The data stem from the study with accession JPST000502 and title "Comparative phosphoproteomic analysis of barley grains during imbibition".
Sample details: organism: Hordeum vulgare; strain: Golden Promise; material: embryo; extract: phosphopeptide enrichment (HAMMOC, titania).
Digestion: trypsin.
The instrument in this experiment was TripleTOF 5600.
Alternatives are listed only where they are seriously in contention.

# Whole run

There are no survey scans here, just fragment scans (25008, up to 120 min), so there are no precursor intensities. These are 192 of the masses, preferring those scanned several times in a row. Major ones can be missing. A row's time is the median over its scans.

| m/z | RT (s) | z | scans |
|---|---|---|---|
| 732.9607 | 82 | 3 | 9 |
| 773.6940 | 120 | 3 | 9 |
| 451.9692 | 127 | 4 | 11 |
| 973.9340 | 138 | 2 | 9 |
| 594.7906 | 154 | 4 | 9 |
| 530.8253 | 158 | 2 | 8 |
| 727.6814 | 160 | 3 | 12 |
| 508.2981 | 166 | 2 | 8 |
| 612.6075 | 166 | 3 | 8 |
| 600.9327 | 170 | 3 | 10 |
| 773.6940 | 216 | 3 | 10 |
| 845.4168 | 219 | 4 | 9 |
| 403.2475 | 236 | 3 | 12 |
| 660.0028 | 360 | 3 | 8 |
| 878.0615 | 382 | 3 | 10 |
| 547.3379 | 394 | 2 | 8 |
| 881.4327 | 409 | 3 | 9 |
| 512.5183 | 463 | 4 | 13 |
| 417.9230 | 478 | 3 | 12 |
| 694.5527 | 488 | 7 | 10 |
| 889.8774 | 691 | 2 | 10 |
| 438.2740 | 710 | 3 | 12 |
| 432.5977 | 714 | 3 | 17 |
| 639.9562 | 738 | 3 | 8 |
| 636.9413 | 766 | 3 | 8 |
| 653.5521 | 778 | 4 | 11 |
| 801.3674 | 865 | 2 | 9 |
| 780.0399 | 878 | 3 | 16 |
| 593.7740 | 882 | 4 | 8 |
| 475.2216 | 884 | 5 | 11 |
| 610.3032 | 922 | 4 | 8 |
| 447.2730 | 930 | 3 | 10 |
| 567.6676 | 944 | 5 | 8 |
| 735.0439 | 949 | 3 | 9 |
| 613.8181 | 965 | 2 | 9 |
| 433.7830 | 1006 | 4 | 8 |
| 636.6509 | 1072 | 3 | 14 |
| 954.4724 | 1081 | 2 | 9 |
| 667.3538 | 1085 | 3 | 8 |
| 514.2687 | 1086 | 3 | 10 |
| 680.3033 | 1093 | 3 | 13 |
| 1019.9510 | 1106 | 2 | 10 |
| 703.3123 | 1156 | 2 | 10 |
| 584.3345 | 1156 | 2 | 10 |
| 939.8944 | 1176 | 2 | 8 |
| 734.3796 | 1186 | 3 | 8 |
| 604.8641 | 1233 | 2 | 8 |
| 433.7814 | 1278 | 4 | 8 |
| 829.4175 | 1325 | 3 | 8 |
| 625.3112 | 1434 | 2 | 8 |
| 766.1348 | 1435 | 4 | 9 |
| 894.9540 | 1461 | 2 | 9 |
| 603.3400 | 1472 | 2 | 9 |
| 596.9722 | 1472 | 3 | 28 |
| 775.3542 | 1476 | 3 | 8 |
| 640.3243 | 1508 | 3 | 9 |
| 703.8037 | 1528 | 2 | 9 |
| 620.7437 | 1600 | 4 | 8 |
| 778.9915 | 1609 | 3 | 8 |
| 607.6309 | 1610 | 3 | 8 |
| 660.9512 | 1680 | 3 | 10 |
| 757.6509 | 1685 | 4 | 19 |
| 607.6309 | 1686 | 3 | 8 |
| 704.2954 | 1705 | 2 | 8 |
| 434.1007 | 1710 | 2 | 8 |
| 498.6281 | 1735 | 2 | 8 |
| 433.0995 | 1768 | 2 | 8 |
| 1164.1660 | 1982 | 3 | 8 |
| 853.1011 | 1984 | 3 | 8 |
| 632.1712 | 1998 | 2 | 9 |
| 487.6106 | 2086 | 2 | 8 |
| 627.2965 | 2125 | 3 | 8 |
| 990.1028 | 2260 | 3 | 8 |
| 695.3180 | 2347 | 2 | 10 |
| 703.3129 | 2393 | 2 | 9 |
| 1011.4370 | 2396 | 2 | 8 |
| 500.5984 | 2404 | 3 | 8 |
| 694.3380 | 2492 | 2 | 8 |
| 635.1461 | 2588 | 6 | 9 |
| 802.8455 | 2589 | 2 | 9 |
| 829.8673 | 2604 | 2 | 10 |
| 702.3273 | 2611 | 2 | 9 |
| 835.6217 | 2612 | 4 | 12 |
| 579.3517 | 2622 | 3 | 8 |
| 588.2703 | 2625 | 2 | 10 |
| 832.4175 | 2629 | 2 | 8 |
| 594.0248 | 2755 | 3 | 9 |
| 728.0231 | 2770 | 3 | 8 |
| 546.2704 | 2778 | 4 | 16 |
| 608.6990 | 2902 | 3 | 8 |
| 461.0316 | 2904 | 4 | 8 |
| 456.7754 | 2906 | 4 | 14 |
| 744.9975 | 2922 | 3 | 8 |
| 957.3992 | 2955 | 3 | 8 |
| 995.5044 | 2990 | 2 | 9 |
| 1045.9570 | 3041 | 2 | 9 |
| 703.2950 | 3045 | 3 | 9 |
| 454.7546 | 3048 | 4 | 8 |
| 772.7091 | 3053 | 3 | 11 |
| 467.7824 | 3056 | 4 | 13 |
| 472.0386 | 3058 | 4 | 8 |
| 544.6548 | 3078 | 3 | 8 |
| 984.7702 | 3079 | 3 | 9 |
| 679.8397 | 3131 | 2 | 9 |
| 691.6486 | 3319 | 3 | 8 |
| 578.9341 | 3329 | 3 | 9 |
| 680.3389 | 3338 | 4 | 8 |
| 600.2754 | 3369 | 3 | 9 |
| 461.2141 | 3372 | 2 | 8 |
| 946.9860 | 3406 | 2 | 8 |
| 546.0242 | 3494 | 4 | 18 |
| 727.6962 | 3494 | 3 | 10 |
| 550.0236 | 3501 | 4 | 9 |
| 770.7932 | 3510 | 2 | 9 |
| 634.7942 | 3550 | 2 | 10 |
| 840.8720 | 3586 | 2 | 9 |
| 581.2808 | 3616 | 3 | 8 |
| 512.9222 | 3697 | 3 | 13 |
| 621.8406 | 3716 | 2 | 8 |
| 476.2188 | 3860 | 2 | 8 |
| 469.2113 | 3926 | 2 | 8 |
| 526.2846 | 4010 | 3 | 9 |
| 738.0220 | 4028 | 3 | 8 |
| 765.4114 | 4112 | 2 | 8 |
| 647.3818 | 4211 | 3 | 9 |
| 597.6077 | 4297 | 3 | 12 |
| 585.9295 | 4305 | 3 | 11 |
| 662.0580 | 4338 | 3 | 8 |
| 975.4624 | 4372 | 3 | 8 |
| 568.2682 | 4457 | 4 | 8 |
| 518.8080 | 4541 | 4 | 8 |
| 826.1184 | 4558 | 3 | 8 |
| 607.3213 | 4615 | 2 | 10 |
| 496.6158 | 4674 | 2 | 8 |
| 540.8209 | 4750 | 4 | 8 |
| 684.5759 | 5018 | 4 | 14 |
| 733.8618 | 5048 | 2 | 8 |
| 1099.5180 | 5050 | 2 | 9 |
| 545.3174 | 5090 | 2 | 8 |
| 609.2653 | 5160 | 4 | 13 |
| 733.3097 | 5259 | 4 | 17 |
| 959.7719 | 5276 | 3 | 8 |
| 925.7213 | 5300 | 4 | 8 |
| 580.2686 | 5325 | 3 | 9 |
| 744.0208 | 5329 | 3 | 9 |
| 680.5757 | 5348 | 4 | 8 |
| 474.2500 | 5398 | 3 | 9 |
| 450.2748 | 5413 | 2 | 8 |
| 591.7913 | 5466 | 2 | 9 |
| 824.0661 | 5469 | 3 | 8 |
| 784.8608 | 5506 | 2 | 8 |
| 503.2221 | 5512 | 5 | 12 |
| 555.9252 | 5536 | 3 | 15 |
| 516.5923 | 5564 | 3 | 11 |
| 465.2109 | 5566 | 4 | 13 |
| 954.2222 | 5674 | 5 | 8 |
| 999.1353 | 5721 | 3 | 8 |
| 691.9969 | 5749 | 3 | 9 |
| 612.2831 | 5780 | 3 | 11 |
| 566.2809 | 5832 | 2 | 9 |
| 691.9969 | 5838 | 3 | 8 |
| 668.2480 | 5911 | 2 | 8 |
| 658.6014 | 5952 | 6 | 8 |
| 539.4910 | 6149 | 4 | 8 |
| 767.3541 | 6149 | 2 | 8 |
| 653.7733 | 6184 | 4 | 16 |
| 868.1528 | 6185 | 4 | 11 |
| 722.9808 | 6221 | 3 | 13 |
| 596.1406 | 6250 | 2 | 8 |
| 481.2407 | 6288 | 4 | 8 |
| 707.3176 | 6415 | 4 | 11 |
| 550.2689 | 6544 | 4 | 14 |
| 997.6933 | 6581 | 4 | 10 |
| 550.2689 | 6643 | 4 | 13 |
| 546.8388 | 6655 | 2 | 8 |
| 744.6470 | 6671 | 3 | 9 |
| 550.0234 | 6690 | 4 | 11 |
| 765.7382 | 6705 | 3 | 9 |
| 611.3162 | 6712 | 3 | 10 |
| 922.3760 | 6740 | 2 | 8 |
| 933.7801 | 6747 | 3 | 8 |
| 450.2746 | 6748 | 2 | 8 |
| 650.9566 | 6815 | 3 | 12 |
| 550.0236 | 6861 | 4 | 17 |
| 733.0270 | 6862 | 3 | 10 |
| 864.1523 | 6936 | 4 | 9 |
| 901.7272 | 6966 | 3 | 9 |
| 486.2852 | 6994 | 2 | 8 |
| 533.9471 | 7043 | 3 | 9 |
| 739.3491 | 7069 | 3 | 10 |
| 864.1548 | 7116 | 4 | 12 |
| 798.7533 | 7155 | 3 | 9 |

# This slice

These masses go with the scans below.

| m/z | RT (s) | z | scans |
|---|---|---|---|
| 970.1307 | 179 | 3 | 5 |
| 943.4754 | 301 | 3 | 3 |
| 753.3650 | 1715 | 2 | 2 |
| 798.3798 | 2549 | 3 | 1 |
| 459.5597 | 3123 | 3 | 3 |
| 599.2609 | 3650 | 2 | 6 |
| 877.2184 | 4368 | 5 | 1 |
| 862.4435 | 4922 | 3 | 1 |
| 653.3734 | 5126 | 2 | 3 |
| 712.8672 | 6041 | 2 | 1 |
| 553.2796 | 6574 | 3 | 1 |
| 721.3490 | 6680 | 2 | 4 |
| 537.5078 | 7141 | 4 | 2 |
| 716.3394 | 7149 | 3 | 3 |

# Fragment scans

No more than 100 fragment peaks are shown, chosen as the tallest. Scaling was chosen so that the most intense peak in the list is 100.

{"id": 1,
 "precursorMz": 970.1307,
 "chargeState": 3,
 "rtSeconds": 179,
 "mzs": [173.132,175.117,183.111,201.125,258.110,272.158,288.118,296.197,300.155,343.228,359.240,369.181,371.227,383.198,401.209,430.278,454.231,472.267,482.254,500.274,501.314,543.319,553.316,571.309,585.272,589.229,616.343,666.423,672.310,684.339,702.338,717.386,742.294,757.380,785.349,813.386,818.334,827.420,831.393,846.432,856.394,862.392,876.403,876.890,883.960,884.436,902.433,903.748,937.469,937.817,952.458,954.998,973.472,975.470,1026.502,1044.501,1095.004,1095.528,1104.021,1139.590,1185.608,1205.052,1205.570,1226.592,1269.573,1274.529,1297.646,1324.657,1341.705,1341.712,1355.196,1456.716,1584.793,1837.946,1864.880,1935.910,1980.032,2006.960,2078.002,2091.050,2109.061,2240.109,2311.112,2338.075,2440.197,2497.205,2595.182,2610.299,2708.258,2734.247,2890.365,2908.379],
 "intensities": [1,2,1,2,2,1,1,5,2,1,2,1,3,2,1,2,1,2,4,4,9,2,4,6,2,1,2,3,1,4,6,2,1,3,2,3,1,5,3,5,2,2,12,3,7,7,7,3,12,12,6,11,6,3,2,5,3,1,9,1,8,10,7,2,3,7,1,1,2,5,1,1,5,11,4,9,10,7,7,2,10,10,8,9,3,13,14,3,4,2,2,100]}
Explained peaks: 175.117 [y1 +R]; 359.240 [y3 +AI]; 430.278 [y4 +A]; 501.314 [y5 +A]; 616.343 [y6 +D]; 717.386 [y7 +T]; 846.432 [y8 +E]; 975.470 [y9 +E]; 1185.608 [y11 +PL]; 1341.712 [y12 +R]; 1456.716 [y13 +D]; 757.380 [y14 2+ +G]; 1584.793 [y15 +A]; 876.403 [y16 2+ +S[Phospho]]; 1864.880 [y17 +L]; 1935.910 [y18 +A]; 2006.960 [y19 +A]; 2078.002 [y20 +A]; 1104.021 [y21 2+ +E]; 2338.075 [y22 +M]; 1205.052 [y23 2+ +A]; 1269.573 [y24 2+ +E]; 2595.182 [y25 +G]; 2708.258 [y26 +I]; 201.125 [b2 +VT]; 371.227 [b4 +IG]; 500.274 [b5 +E]; 571.309 [b6 +A]; 702.338 [b7 +M]; 831.393 [b8 +E]; 902.433 [b9 +A]; 973.472 [b10 +A]; 1044.501 [b11 +A]; 862.392 [b17 2+]; 2734.247 [b27]; 300.155 [y6-NH3 2+]; 827.420 [y16-H3PO4 2+]; 883.960 [y17-H3PO4 2+]; 1837.946 [y18-H3PO4]; 954.998 [y19-H3PO4 2+]; 1980.032 [y20-H3PO4]; 2109.061 [y21-H3PO4]; 1095.004 [y21-H2O 2+]; 2240.109 [y22-H3PO4]; 2311.112 [y23-H3PO4]; 2440.197 [y24-H3PO4]; 2497.205 [y25-H3PO4]; 2610.299 [y26-H3PO4]; 183.111 [b2-H2O]; 296.197 [b3-H2O]; 482.254 [b5-H2O]; 684.339 [b7-H2O]; 813.386 [b8-H2O]; 1026.502 [b11-H2O]; 1139.590 [b12-H2O]; 1226.592 [b13-H3PO4]; 1297.646 [b14-H3PO4]; 173.132 [a2]; 937.469 [p-H3PO4 3+]; 2908.379 [p]; 258.110 [int(GEA)]; 288.118 [int(TDA)]
Sequence: VTIGEAMEAAALS[Phospho]AGDRPLEETDAAAIR
How sure: very strong
Could also be: none found

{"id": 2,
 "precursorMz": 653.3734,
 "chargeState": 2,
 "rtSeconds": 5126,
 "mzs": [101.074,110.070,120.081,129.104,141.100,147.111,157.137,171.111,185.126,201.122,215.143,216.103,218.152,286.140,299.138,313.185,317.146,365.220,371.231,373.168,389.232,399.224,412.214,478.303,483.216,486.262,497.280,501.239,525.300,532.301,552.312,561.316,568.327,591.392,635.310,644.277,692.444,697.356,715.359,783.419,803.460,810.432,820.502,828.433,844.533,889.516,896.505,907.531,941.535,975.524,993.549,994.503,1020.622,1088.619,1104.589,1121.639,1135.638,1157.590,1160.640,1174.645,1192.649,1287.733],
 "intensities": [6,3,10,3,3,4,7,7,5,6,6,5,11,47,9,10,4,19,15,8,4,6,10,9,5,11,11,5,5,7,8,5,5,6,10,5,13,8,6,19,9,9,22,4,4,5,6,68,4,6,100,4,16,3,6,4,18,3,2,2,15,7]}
Explained peaks: 147.111 [y1 +K]; 218.152 [y2 +A]; 365.220 [y3 +F]; 478.303 [y4 +I]; 591.392 [y5 +L]; 692.444 [y6 +T]; 820.502 [y7 +Q]; 907.531 [y8 +S]; 1020.622 [y9 +L]; 1135.638 [y10 +D]; 568.327 [y10 2+]; 1192.649 [y11 +G]; 171.111 [b2 +LG]; 286.140 [b3 +D]; 399.224 [b4 +L]; 486.262 [b5 +S]; 715.359 [b7 +QT]; 828.433 [b8 +L]; 941.535 [b9 +I]; 1088.619 [b10 +F]; 129.104 [y1-H2O]; 201.122 [y2-NH3]; 803.460 [y7-NH3]; 889.516 [y8-H2O]; 1174.645 [y11-H2O]; 697.356 [b7-H2O]; 810.432 [b8-H2O]; 371.231 [a4]; 299.138 [int(SQT-H2O)]; 317.146 [int(SQT)]; 120.081 [imm. F]
Sequence: LGDLSQTLIFAK
How sure: very strong
Could also be: none found

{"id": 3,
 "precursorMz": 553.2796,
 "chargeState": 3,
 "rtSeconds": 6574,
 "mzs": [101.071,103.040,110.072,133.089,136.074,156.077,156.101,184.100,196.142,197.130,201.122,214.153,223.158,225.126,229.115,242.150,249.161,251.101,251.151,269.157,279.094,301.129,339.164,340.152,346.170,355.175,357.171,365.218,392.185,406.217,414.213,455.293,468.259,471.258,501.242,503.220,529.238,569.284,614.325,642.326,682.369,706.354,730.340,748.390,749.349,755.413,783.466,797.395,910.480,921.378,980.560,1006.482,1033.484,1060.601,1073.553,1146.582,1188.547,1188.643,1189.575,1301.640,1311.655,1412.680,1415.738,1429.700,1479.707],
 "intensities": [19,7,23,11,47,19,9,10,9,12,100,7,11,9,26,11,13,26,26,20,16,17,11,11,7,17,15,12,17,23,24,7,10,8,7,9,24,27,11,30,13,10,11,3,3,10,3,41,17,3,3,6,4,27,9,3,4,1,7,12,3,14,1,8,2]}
Explained peaks: 156.077 [y1 +H]; 269.157 [y2 +I]; 406.217 [y3 +H]; 569.284 [y4 +Y]; 682.369 [y5 +L]; 797.395 [y6 +D]; 910.480 [y7 +I]; 1073.553 [y8 +Y]; 1188.547 [y9 +D]; 1301.640 [y10 +L]; 1429.700 [y11 +Q]; 229.115 [b2 +DL]; 357.171 [b3 +Q]; 642.326 [y10-H2O 2+]; 1412.680 [y11-NH3]; 706.354 [y11-H2O 2+]; 339.164 [b3-H2O]; 340.152 [b3-NH3]; 730.340 [b6-H2O]; 201.122 [a2]; 214.153 [int(LQ-CO)]; 242.150 [int(LQ)]; 251.101 [int(DY-CO)]; 279.094 [int(DY)]; 301.129 [int(YH)]; 414.213 [int(LYH)]; 529.238 [int(DLYH)]; 101.071 [imm. Q]; 110.072 [imm. H]; 136.074 [imm. Y]
Sequence: DLQLDYIDLYHIH
How sure: very strong
Could also be: none found

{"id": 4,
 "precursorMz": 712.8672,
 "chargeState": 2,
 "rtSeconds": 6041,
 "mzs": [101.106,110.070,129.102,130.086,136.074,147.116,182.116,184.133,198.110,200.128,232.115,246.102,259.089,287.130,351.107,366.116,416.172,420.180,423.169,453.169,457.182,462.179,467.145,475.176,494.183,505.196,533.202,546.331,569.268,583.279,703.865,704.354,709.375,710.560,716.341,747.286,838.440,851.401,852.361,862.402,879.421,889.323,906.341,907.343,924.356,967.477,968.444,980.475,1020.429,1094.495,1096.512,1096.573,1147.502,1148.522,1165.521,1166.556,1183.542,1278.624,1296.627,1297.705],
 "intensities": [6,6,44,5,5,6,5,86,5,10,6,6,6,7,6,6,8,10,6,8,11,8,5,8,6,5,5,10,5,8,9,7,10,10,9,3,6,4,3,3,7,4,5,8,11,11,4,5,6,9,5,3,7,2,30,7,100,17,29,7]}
Explained peaks: 546.331 [y5]; 709.375 [y6 +Y]; 838.440 [y7 +E]; 967.477 [y8 +E]; 1096.512 [y9 +E]; 1183.542 [y10 +S]; 1296.627 [y11 +I]; 716.341 [b6]; 879.421 [b7 +Y]; 980.475 [b8 +T]; 1094.495 [b9 +N]; 1165.521 [b10 +A]; 583.279 [b10 2+]; 1278.624 [b11 +I]; 129.102 [y1-H2O]; 130.086 [y1-NH3]; 1148.522 [b10-NH3]; 101.106 [a1]; 703.865 [p-H2O 2+]; 704.354 [p-NH3 2+]; 136.074 [imm. Y]
Sequence: KISEEEYTNAIK
How sure: very strong
Could also be: none found

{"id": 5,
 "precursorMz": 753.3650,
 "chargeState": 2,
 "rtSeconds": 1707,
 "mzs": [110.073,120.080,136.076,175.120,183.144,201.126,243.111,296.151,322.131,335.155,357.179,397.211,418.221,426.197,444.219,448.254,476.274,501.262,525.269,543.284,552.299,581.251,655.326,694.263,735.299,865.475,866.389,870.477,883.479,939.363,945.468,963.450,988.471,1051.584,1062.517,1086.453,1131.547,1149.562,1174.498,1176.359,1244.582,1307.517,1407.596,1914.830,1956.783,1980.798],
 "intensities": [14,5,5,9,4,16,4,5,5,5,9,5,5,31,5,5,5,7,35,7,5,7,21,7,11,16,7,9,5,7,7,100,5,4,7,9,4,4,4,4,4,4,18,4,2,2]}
Explained peaks: 418.221 [y4]; 866.389 [y8]; 963.450 [y9 +P]; 1062.517 [y10 +V]; 1149.562 [y11 +S]; 357.179 [b3 +DLQ]; 543.284 [b5 +SV]; 501.262 [y5-H3PO4]; 735.299 [y7-H2O]; 865.475 [y9-H3PO4]; 1051.584 [y11-H3PO4]; 1131.547 [y11-H2O]; 426.197 [b4-H2O]; 525.269 [b5-H2O]; 201.126 [a2]
Sequence: DLQSVPLPGT[Phospho]PSSK
How sure: moderate
Could also be: DLQSVPLPGTPSS[Phospho]K [very weak]

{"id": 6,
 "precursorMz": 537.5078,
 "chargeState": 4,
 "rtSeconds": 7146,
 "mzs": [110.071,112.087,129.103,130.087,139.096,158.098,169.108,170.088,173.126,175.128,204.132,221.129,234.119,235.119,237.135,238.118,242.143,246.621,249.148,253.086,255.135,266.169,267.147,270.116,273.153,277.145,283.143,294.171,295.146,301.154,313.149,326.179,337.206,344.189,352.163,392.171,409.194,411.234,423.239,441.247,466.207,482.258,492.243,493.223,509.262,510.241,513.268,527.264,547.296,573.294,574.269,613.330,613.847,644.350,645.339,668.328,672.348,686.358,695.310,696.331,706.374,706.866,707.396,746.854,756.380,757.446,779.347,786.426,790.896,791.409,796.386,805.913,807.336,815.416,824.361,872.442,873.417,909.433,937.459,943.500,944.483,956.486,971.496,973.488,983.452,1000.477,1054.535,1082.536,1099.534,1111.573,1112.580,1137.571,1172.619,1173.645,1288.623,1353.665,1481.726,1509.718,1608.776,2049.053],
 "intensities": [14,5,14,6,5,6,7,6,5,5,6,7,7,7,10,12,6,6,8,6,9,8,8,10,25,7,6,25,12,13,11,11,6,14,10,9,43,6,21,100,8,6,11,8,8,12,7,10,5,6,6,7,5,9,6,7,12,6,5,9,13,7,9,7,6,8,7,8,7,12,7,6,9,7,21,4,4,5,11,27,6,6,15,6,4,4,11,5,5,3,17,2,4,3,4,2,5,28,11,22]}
Explained peaks: 204.132 [y2 +GK]; 270.116 [y5 2+ +PAS[Phospho]]; 294.171 [b2 +RH]; 409.194 [b3 +D]; 510.241 [b4 +T]; 695.310 [b6 +QG]; 824.361 [b7 +E]; 937.459 [b8 +L]; 313.149 [b8 3+]; 1509.718 [b13]; 1608.776 [b14 +V]; 129.103 [y1-H2O]; 130.087 [y1-NH3]; 273.153 [y3-H3PO4]; 344.189 [y4-H3PO4]; 441.247 [y5-H3PO4]; 221.129 [y5-H3PO4 2+]; 1112.580 [y11-H3PO4]; 613.330 [y12-H3PO4 2+]; 706.374 [y14-H3PO4 2+]; 277.145 [b2-NH3]; 392.171 [b3-NH3]; 493.223 [b4-NH3]; 246.621 [b4-H2O 2+]; 807.336 [b7-NH3]; 1288.623 [b11-NH3]; 746.854 [b13-NH3 2+]; 796.386 [b14-NH3 2+]; 266.169 [a2]; 1481.726 [a13]; 672.348 [int(PRDFGV)]; 110.071 [imm. H]; 112.087 [imm. R-NH3]
Sequence: RHDTQGELPRDFGVPAS[Phospho]GK
How sure: very strong
Could also be: none found

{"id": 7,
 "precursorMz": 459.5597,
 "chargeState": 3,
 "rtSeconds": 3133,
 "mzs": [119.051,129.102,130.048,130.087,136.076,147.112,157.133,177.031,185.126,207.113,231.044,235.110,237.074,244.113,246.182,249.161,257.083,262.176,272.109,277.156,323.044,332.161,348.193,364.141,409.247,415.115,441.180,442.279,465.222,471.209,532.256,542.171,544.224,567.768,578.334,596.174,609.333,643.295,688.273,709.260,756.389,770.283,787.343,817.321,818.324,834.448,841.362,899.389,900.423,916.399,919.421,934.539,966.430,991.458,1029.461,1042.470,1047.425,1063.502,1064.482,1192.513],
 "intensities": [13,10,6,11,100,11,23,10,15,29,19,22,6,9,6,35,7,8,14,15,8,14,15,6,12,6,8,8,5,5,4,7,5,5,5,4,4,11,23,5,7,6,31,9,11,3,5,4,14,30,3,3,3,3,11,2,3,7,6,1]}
Explained peaks: 147.112 [y1 +K]; 246.182 [y2 +V]; 409.247 [y3 +Y]; 817.321 [y4 +C[Glutathione]]; 916.399 [y5 +V]; 1029.461 [y6 +I]; 185.126 [b2 +LA]; 348.193 [b3 +Y]; 129.102 [y1-H2O]; 130.087 [y1-NH3]; 157.133 [a2]; 770.283 [int(VC[Glutathione]YV)]; 136.076 [imm. Y]
Sequence: LAYIVC[Glutathione]YVK
How sure: strong
Could also be: none found

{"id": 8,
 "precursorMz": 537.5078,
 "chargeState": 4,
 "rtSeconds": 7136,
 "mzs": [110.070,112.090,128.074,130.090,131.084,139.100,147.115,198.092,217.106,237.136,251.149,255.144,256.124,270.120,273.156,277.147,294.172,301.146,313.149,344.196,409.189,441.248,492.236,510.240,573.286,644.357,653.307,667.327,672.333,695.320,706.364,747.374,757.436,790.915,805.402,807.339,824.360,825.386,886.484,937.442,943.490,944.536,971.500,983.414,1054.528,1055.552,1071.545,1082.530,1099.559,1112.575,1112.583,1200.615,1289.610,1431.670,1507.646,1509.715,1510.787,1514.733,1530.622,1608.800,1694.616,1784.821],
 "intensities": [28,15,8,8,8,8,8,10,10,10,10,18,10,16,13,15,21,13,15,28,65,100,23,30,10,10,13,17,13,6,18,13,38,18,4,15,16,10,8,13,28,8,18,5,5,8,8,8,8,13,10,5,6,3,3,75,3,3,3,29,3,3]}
The same precursor as scan 6 and at about the same time. The peaks in common include that scan's b4, b6, b7, b8, b8 3+, b13, b14 and y5 2+.
Explained peaks: 147.115 [y1 +K]; 270.120 [y5 2+]; 294.172 [b2 +RH]; 409.189 [b3 +D]; 510.240 [b4 +T]; 695.320 [b6 +QG]; 824.360 [b7 +E]; 937.442 [b8 +L]; 313.149 [b8 3+]; 653.307 [b11 2+ +PRD]; 1509.715 [b13 +FG]; 1608.800 [b14 +V]; 273.156 [y3-H3PO4]; 344.196 [y4-H3PO4]; 441.248 [y5-H3PO4]; 1112.583 [y11-H3PO4]; 706.364 [y14-H3PO4 2+]; 492.236 [b4-H2O]; 807.339 [b7-NH3]; 667.327 [a6]; 110.070 [imm. H]
Sequence: RHDTQGELPRDFGVPAS[Phospho]GK
How sure: very strong
Could also be: none found

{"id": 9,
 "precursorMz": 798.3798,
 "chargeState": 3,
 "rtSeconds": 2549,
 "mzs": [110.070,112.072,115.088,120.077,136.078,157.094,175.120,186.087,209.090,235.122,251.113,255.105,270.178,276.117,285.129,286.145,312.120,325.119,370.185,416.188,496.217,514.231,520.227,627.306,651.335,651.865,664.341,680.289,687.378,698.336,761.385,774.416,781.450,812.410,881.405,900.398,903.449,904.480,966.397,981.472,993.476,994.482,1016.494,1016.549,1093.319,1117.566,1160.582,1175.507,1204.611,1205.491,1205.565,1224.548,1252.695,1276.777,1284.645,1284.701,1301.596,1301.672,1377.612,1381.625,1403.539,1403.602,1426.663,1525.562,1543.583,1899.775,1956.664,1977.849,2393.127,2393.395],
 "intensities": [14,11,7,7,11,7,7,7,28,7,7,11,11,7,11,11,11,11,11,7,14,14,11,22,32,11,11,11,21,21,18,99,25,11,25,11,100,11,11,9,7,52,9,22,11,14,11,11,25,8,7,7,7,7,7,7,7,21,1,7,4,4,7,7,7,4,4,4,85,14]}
Explained peaks: 175.120 [y1 +R]; 687.378 [y6]; 774.416 [y7 +S]; 903.449 [y8 +E]; 1016.549 [y9 +L]; 1117.566 [y10 +T]; 1204.611 [y11 +S]; 1301.672 [y12 +P]; 651.335 [y12 2+]; 514.231 [b5]; 627.306 [b6 +I]; 698.336 [b7 +A]; 1377.612 [b13]; 1284.645 [y12-NH3]; 496.217 [b5-H2O]; 881.405 [b9-H3PO4]; 994.482 [b10-H3PO4]; 680.289 [b13-H2O 2+]; 761.385 [b15-H3PO4 2+]; 2393.127 [p]; 186.087 [int(AN)]; 110.070 [imm. H]
Sequence: SSHTTIANS[Phospho]LPSTLESPNTSIR
How sure: very strong
Could also be: none found

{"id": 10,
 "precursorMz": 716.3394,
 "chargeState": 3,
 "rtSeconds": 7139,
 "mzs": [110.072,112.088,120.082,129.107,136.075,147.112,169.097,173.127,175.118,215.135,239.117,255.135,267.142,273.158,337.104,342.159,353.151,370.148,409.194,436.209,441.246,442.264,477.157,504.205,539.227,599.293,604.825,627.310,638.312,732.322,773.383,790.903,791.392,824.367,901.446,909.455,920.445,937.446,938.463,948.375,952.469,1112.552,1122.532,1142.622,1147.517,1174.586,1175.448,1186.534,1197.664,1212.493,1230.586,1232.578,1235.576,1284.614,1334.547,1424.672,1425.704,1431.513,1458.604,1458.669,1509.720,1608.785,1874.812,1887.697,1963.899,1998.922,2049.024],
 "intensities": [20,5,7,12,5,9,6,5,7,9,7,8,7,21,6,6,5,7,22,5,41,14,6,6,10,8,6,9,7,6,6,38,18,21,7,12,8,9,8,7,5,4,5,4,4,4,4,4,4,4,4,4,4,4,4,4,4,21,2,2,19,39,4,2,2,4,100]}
Same neutral mass as scan 6, in a different charge state and at about the same time. Recurring here: that scan's b3, b7, b8, b13 and b14.
Explained peaks: 147.112 [y1 +K]; 539.227 [y5]; 409.194 [b3 +RHD]; 638.312 [b5 +TQ]; 824.367 [b7 +GE]; 937.446 [b8 +L]; 1509.720 [b13]; 1608.785 [b14 +V]; 273.158 [y3-H3PO4]; 441.246 [y5-H3PO4]; 909.455 [a8]; 110.072 [imm. H]; 112.088 [imm. R-NH3]; 120.082 [imm. F]
Sequence: RHDTQGELPRDFGVPAS[Phospho]GK
How sure: strong
Could also be: none found

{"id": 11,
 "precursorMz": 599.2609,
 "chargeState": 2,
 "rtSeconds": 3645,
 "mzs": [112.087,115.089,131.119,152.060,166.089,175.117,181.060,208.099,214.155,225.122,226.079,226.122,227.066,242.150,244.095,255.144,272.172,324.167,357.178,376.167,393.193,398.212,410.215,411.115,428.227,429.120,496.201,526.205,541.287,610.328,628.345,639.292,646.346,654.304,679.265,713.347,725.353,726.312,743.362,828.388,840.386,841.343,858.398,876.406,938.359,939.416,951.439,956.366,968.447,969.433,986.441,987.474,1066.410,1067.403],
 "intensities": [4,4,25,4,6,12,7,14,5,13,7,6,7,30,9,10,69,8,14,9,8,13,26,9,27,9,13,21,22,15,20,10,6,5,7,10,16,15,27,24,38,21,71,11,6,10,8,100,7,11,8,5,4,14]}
Explained peaks: 175.117 [y1 +R]; 272.172 [y2 +P]; 526.205 [y4 +SS[Phospho]]; 639.292 [y5 +I]; 726.312 [y6 +S]; 841.343 [y7 +D]; 956.366 [y8 +D]; 242.150 [b2 +IQ]; 357.178 [b3 +D]; 255.144 [y2-NH3]; 428.227 [y4-H3PO4]; 628.345 [y6-H3PO4]; 743.362 [y7-H3PO4]; 858.398 [y8-H3PO4]; 938.359 [y8-H2O]; 986.441 [y9-H3PO4]; 1066.410 [y9-H2O]; 1067.403 [y9-NH3]; 225.122 [b2-NH3]; 654.304 [b6-H2O]; 828.388 [b8-H3PO4]; 214.155 [a2]; 244.095 [int(QD)]; 112.087 [imm. R-NH3]
Sequence: IQDDSISS[Phospho]PR
How sure: strong
Could also be: IQDDSIS[Phospho]SPR [very weak]

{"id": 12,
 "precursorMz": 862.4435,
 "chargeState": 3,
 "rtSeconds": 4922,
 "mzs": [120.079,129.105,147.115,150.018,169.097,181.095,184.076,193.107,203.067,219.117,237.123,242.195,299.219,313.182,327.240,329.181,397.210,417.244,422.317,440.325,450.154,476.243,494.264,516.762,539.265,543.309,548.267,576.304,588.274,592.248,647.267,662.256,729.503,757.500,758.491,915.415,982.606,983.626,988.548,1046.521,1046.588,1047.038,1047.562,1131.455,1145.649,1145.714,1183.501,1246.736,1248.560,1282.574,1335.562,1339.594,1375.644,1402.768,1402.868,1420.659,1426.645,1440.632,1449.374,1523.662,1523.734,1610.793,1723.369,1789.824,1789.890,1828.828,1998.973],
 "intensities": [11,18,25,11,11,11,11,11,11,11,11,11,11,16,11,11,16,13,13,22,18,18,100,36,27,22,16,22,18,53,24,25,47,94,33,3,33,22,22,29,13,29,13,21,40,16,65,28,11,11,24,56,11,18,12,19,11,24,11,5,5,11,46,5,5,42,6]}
Explained peaks: 147.115 [y1 +K]; 397.210 [y3 +SY]; 494.264 [y4 +P]; 516.762 [y9 2+]; 1183.501 [y10 +C[Trioxidation]]; 592.248 [y10 2+]; 1282.574 [y11 +V]; 1339.594 [y12 +G]; 1440.632 [y13 +T]; 1828.828 [y17]; 327.240 [b3 +KVV]; 440.325 [b4 +I]; 757.500 [b7 +FGL]; 982.606 [b10 +PGA]; 1145.649 [b11 +Y]; 1246.736 [b12 +T]; 1046.521 [b20 2+]; 476.243 [y4-H2O]; 576.304 [y5-NH3]; 422.317 [b4-H2O]; 729.503 [a7]; 120.079 [imm. F]
Sequence: KVVIFGLPGAYTGVC[Trioxidation]SQSHVPSYK
How sure: strong
Could also be: none found

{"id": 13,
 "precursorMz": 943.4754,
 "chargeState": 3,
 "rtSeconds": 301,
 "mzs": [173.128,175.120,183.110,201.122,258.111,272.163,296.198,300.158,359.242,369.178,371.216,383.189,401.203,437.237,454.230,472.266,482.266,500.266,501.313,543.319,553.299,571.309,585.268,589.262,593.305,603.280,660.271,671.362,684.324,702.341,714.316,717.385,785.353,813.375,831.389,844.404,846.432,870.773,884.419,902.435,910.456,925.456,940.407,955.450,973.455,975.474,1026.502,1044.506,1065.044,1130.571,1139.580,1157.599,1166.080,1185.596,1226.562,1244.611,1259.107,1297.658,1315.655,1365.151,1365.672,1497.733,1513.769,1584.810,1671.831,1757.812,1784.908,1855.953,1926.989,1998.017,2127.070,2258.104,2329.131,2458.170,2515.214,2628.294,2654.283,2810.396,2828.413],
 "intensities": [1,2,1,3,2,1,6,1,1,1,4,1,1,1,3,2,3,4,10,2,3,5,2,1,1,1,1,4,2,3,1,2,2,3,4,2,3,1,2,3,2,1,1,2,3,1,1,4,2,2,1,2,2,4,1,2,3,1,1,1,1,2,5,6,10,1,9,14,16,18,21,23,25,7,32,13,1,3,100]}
Relative to scan 1, the neutral mass is about 79.97 Da lighter. The peaks in common include scan 1's y1, y3, y5, y7, y8, y9, y11 and y15. Moved by the same mass: that scan's b27 to 2654.283, y17 to 1784.908, y18 to 1855.953, y19 to 1926.989, y20 to 1998.017.
Explained peaks: 175.120 [y1 +R]; 359.242 [y3 +AI]; 501.313 [y5 +AA]; 717.385 [y7 +TD]; 846.432 [y8 +E]; 975.474 [y9 +E]; 1185.596 [y11 +PL]; 593.305 [y11 2+]; 671.362 [y12 2+ +R]; 1513.769 [y14 +GD]; 1584.810 [y15 +A]; 1671.831 [y16 +S]; 1784.908 [y17 +L]; 1855.953 [y18 +A]; 1926.989 [y19 +A]; 1998.017 [y20 +A]; 2127.070 [y21 +E]; 2258.104 [y22 +M]; 2329.131 [y23 +A]; 2458.170 [y24 +E]; 2515.214 [y25 +G]; 2628.294 [y26 +I]; 1365.151 [y27 2+ +T]; 910.456 [y27 3+]; 201.122 [b2 +VT]; 500.266 [b5 +IGE]; 571.309 [b6 +A]; 702.341 [b7 +M]; 831.389 [b8 +E]; 902.435 [b9 +A]; 973.455 [b10 +A]; 1044.506 [b11 +A]; 1157.599 [b12 +L]; 1244.611 [b13 +S]; 1315.655 [b14 +A]; 2654.283 [b27]; 300.158 [y6-NH3 2+]; 183.110 [b2-H2O]; 296.198 [b3-H2O]; 482.266 [b5-H2O]; 553.299 [b6-H2O]; 813.375 [b8-H2O]; 884.419 [b9-H2O]; 955.450 [b10-H2O]; 1026.502 [b11-H2O]; 1139.580 [b12-H2O]; 1297.658 [b14-H2O]; 173.128 [a2]; 2828.413 [p]; 272.163 [int(TIG)]; 401.203 [int(TIGE)]
Sequence: VTIGEAMEAAALSAGDRPLEETDAAAIR
How sure: very strong
Could also be: none found

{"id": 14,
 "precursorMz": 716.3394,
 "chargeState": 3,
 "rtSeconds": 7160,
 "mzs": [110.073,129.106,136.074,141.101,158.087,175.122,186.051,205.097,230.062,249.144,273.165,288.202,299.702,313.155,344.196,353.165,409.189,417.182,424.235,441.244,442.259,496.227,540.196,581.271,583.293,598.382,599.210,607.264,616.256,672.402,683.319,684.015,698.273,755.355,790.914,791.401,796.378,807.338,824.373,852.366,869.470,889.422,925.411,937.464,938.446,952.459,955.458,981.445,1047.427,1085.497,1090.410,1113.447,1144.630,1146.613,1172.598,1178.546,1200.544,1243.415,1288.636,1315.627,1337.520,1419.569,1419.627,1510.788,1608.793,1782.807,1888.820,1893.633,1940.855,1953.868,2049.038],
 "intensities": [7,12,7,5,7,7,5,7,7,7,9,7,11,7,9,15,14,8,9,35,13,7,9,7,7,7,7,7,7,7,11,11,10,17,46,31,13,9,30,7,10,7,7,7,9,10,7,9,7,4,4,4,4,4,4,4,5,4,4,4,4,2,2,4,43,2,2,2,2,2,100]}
The same precursor as scan 10 and at about the same time. The peaks in common include that scan's b3, b7, b8 and b14.
Explained peaks: 409.189 [b3 +RHD]; 205.097 [b3 2+]; 824.373 [b7]; 937.464 [b8 +L]; 755.355 [b13 2+]; 1608.793 [b14 +V]; 344.196 [y4-H3PO4]; 441.244 [y5-H3PO4]; 807.338 [b7-NH3]; 1172.598 [b10-H2O]; 796.378 [b14-NH3 2+]; 110.073 [imm. H]
Sequence: RHDTQGELPRDFGVPAS[Phospho]GK
How sure: strong
Could also be: none found

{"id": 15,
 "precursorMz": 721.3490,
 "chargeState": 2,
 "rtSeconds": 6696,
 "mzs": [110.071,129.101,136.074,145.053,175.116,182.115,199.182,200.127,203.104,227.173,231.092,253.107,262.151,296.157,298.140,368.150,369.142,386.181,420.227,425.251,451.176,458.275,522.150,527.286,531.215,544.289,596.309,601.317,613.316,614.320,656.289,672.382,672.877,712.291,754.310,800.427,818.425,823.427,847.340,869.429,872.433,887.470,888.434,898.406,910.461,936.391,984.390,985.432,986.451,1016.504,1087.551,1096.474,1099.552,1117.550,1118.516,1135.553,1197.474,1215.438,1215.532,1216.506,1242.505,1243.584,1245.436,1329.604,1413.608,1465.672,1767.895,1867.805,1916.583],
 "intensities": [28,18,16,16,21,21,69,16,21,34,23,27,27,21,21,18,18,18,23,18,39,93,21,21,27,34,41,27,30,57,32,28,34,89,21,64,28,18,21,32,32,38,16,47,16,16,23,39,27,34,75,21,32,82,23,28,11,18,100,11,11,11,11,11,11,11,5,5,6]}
Explained peaks: 175.116 [y1 +R]; 262.151 [y2 +S]; 458.275 [y4 +PV]; 712.291 [y6 +SS[Phospho]]; 898.406 [y8 +SV]; 985.432 [y9 +S]; 1215.532 [y11 +TE]; 227.173 [b2 +LI]; 544.289 [b5 +TES]; 527.286 [y5-H3PO4]; 614.320 [y6-H3PO4]; 800.427 [y8-H3PO4]; 887.470 [y9-H3PO4]; 1016.504 [y10-H3PO4]; 1096.474 [y10-H2O]; 1117.550 [y11-H3PO4]; 656.289 [y12-NH3 2+]; 613.316 [b6-H2O]; 199.182 [a2]
Sequence: LITESSVSS[Phospho]PVSR
How sure: strong
Could also be: none found

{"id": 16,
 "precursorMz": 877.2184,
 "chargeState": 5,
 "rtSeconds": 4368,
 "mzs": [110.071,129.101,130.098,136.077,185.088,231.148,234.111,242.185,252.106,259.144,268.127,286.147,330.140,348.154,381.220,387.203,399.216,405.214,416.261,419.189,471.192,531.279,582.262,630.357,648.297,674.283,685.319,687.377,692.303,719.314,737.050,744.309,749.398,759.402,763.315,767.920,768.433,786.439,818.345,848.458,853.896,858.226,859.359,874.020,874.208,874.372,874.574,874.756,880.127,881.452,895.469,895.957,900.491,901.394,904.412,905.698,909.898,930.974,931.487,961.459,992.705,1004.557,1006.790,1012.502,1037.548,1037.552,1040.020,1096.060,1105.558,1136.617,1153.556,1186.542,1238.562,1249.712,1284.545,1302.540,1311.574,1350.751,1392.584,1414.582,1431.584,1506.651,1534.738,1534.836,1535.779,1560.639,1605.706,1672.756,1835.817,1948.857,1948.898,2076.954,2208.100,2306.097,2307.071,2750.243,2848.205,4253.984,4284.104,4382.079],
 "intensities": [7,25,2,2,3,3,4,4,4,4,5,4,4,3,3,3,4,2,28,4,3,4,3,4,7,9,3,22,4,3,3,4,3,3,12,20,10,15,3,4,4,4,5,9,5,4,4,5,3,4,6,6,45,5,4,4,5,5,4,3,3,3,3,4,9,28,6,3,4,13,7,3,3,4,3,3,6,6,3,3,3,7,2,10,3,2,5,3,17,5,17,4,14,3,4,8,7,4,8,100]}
Explained peaks: 416.261 [y3 +LQR]; 531.279 [y4 +D]; 630.357 [y5 +V]; 687.377 [y6 +G]; 786.439 [y7 +V]; 900.491 [y8 +N]; 1037.548 [y9 +H]; 1136.617 [y10 +V]; 1249.712 [y11 +L]; 1350.751 [y12 +T]; 1534.836 [y14 +PS]; 767.920 [y14 2+]; 2306.097 [y21]; 1153.556 [y21 2+]; 4253.984 [y38]; 405.214 [b3 +KFE]; 648.297 [b6 +GAD]; 763.315 [b7 +D]; 582.262 [b10 2+ +ERD]; 1392.584 [b12 +TQ]; 1506.651 [b13 +N]; 1605.706 [b14 +V]; 853.896 [b15 2+ +T]; 1835.817 [b16 +E]; 1948.898 [b17 +I]; 2076.954 [b18 +K]; 2848.205 [b25]; 286.147 [y2-NH3]; 768.433 [y7-H2O]; 759.402 [y14-NH3 2+]; 895.469 [y17-H3PO4 2+]; 930.974 [y18-H3PO4 2+]; 1012.502 [y19-H3PO4 2+]; 2208.100 [y21-H3PO4]; 259.144 [b2-NH3]; 387.203 [b3-H2O]; 874.372 [b8-H2O]; 909.898 [b16-NH3 2+]; 2750.243 [b25-H3PO4]; 4382.079 [p]; 242.185 [int(IK)]; 348.154 [int(PSY)]; 110.071 [imm. H]; 136.077 [imm. Y]
Sequence: KFEGADDERDTQNVTEIKPSYAAS[Phospho]DPSTLVHNVGVDLQR
How sure: strong
Could also be: none found

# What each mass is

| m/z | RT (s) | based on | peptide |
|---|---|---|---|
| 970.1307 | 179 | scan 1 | VTIGEAMEAAALS[Phospho]AGDRPLEETDAAAIR |
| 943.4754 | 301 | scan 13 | VTIGEAMEAAALSAGDRPLEETDAAAIR |
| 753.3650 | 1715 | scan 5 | DLQSVPLPGT[Phospho]PSSK (site uncertain) |
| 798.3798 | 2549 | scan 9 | SSHTTIANS[Phospho]LPSTLESPNTSIR |
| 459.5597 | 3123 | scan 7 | LAYIVC[Glutathione]YVK |
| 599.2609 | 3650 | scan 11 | IQDDSISS[Phospho]PR (site uncertain) |
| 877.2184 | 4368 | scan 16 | KFEGADDERDTQNVTEIKPSYAAS[Phospho]DPSTLVHNVGVDLQR |
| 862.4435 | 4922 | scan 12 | KVVIFGLPGAYTGVC[Trioxidation]SQSHVPSYK |
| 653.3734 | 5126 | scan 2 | LGDLSQTLIFAK |
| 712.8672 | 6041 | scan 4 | KISEEEYTNAIK |
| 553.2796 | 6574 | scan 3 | DLQLDYIDLYHIH |
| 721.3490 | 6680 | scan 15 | LITESSVSS[Phospho]PVSR |
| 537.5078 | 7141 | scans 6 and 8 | RHDTQGELPRDFGVPAS[Phospho]GK |
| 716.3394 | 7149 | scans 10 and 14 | RHDTQGELPRDFGVPAS[Phospho]GK |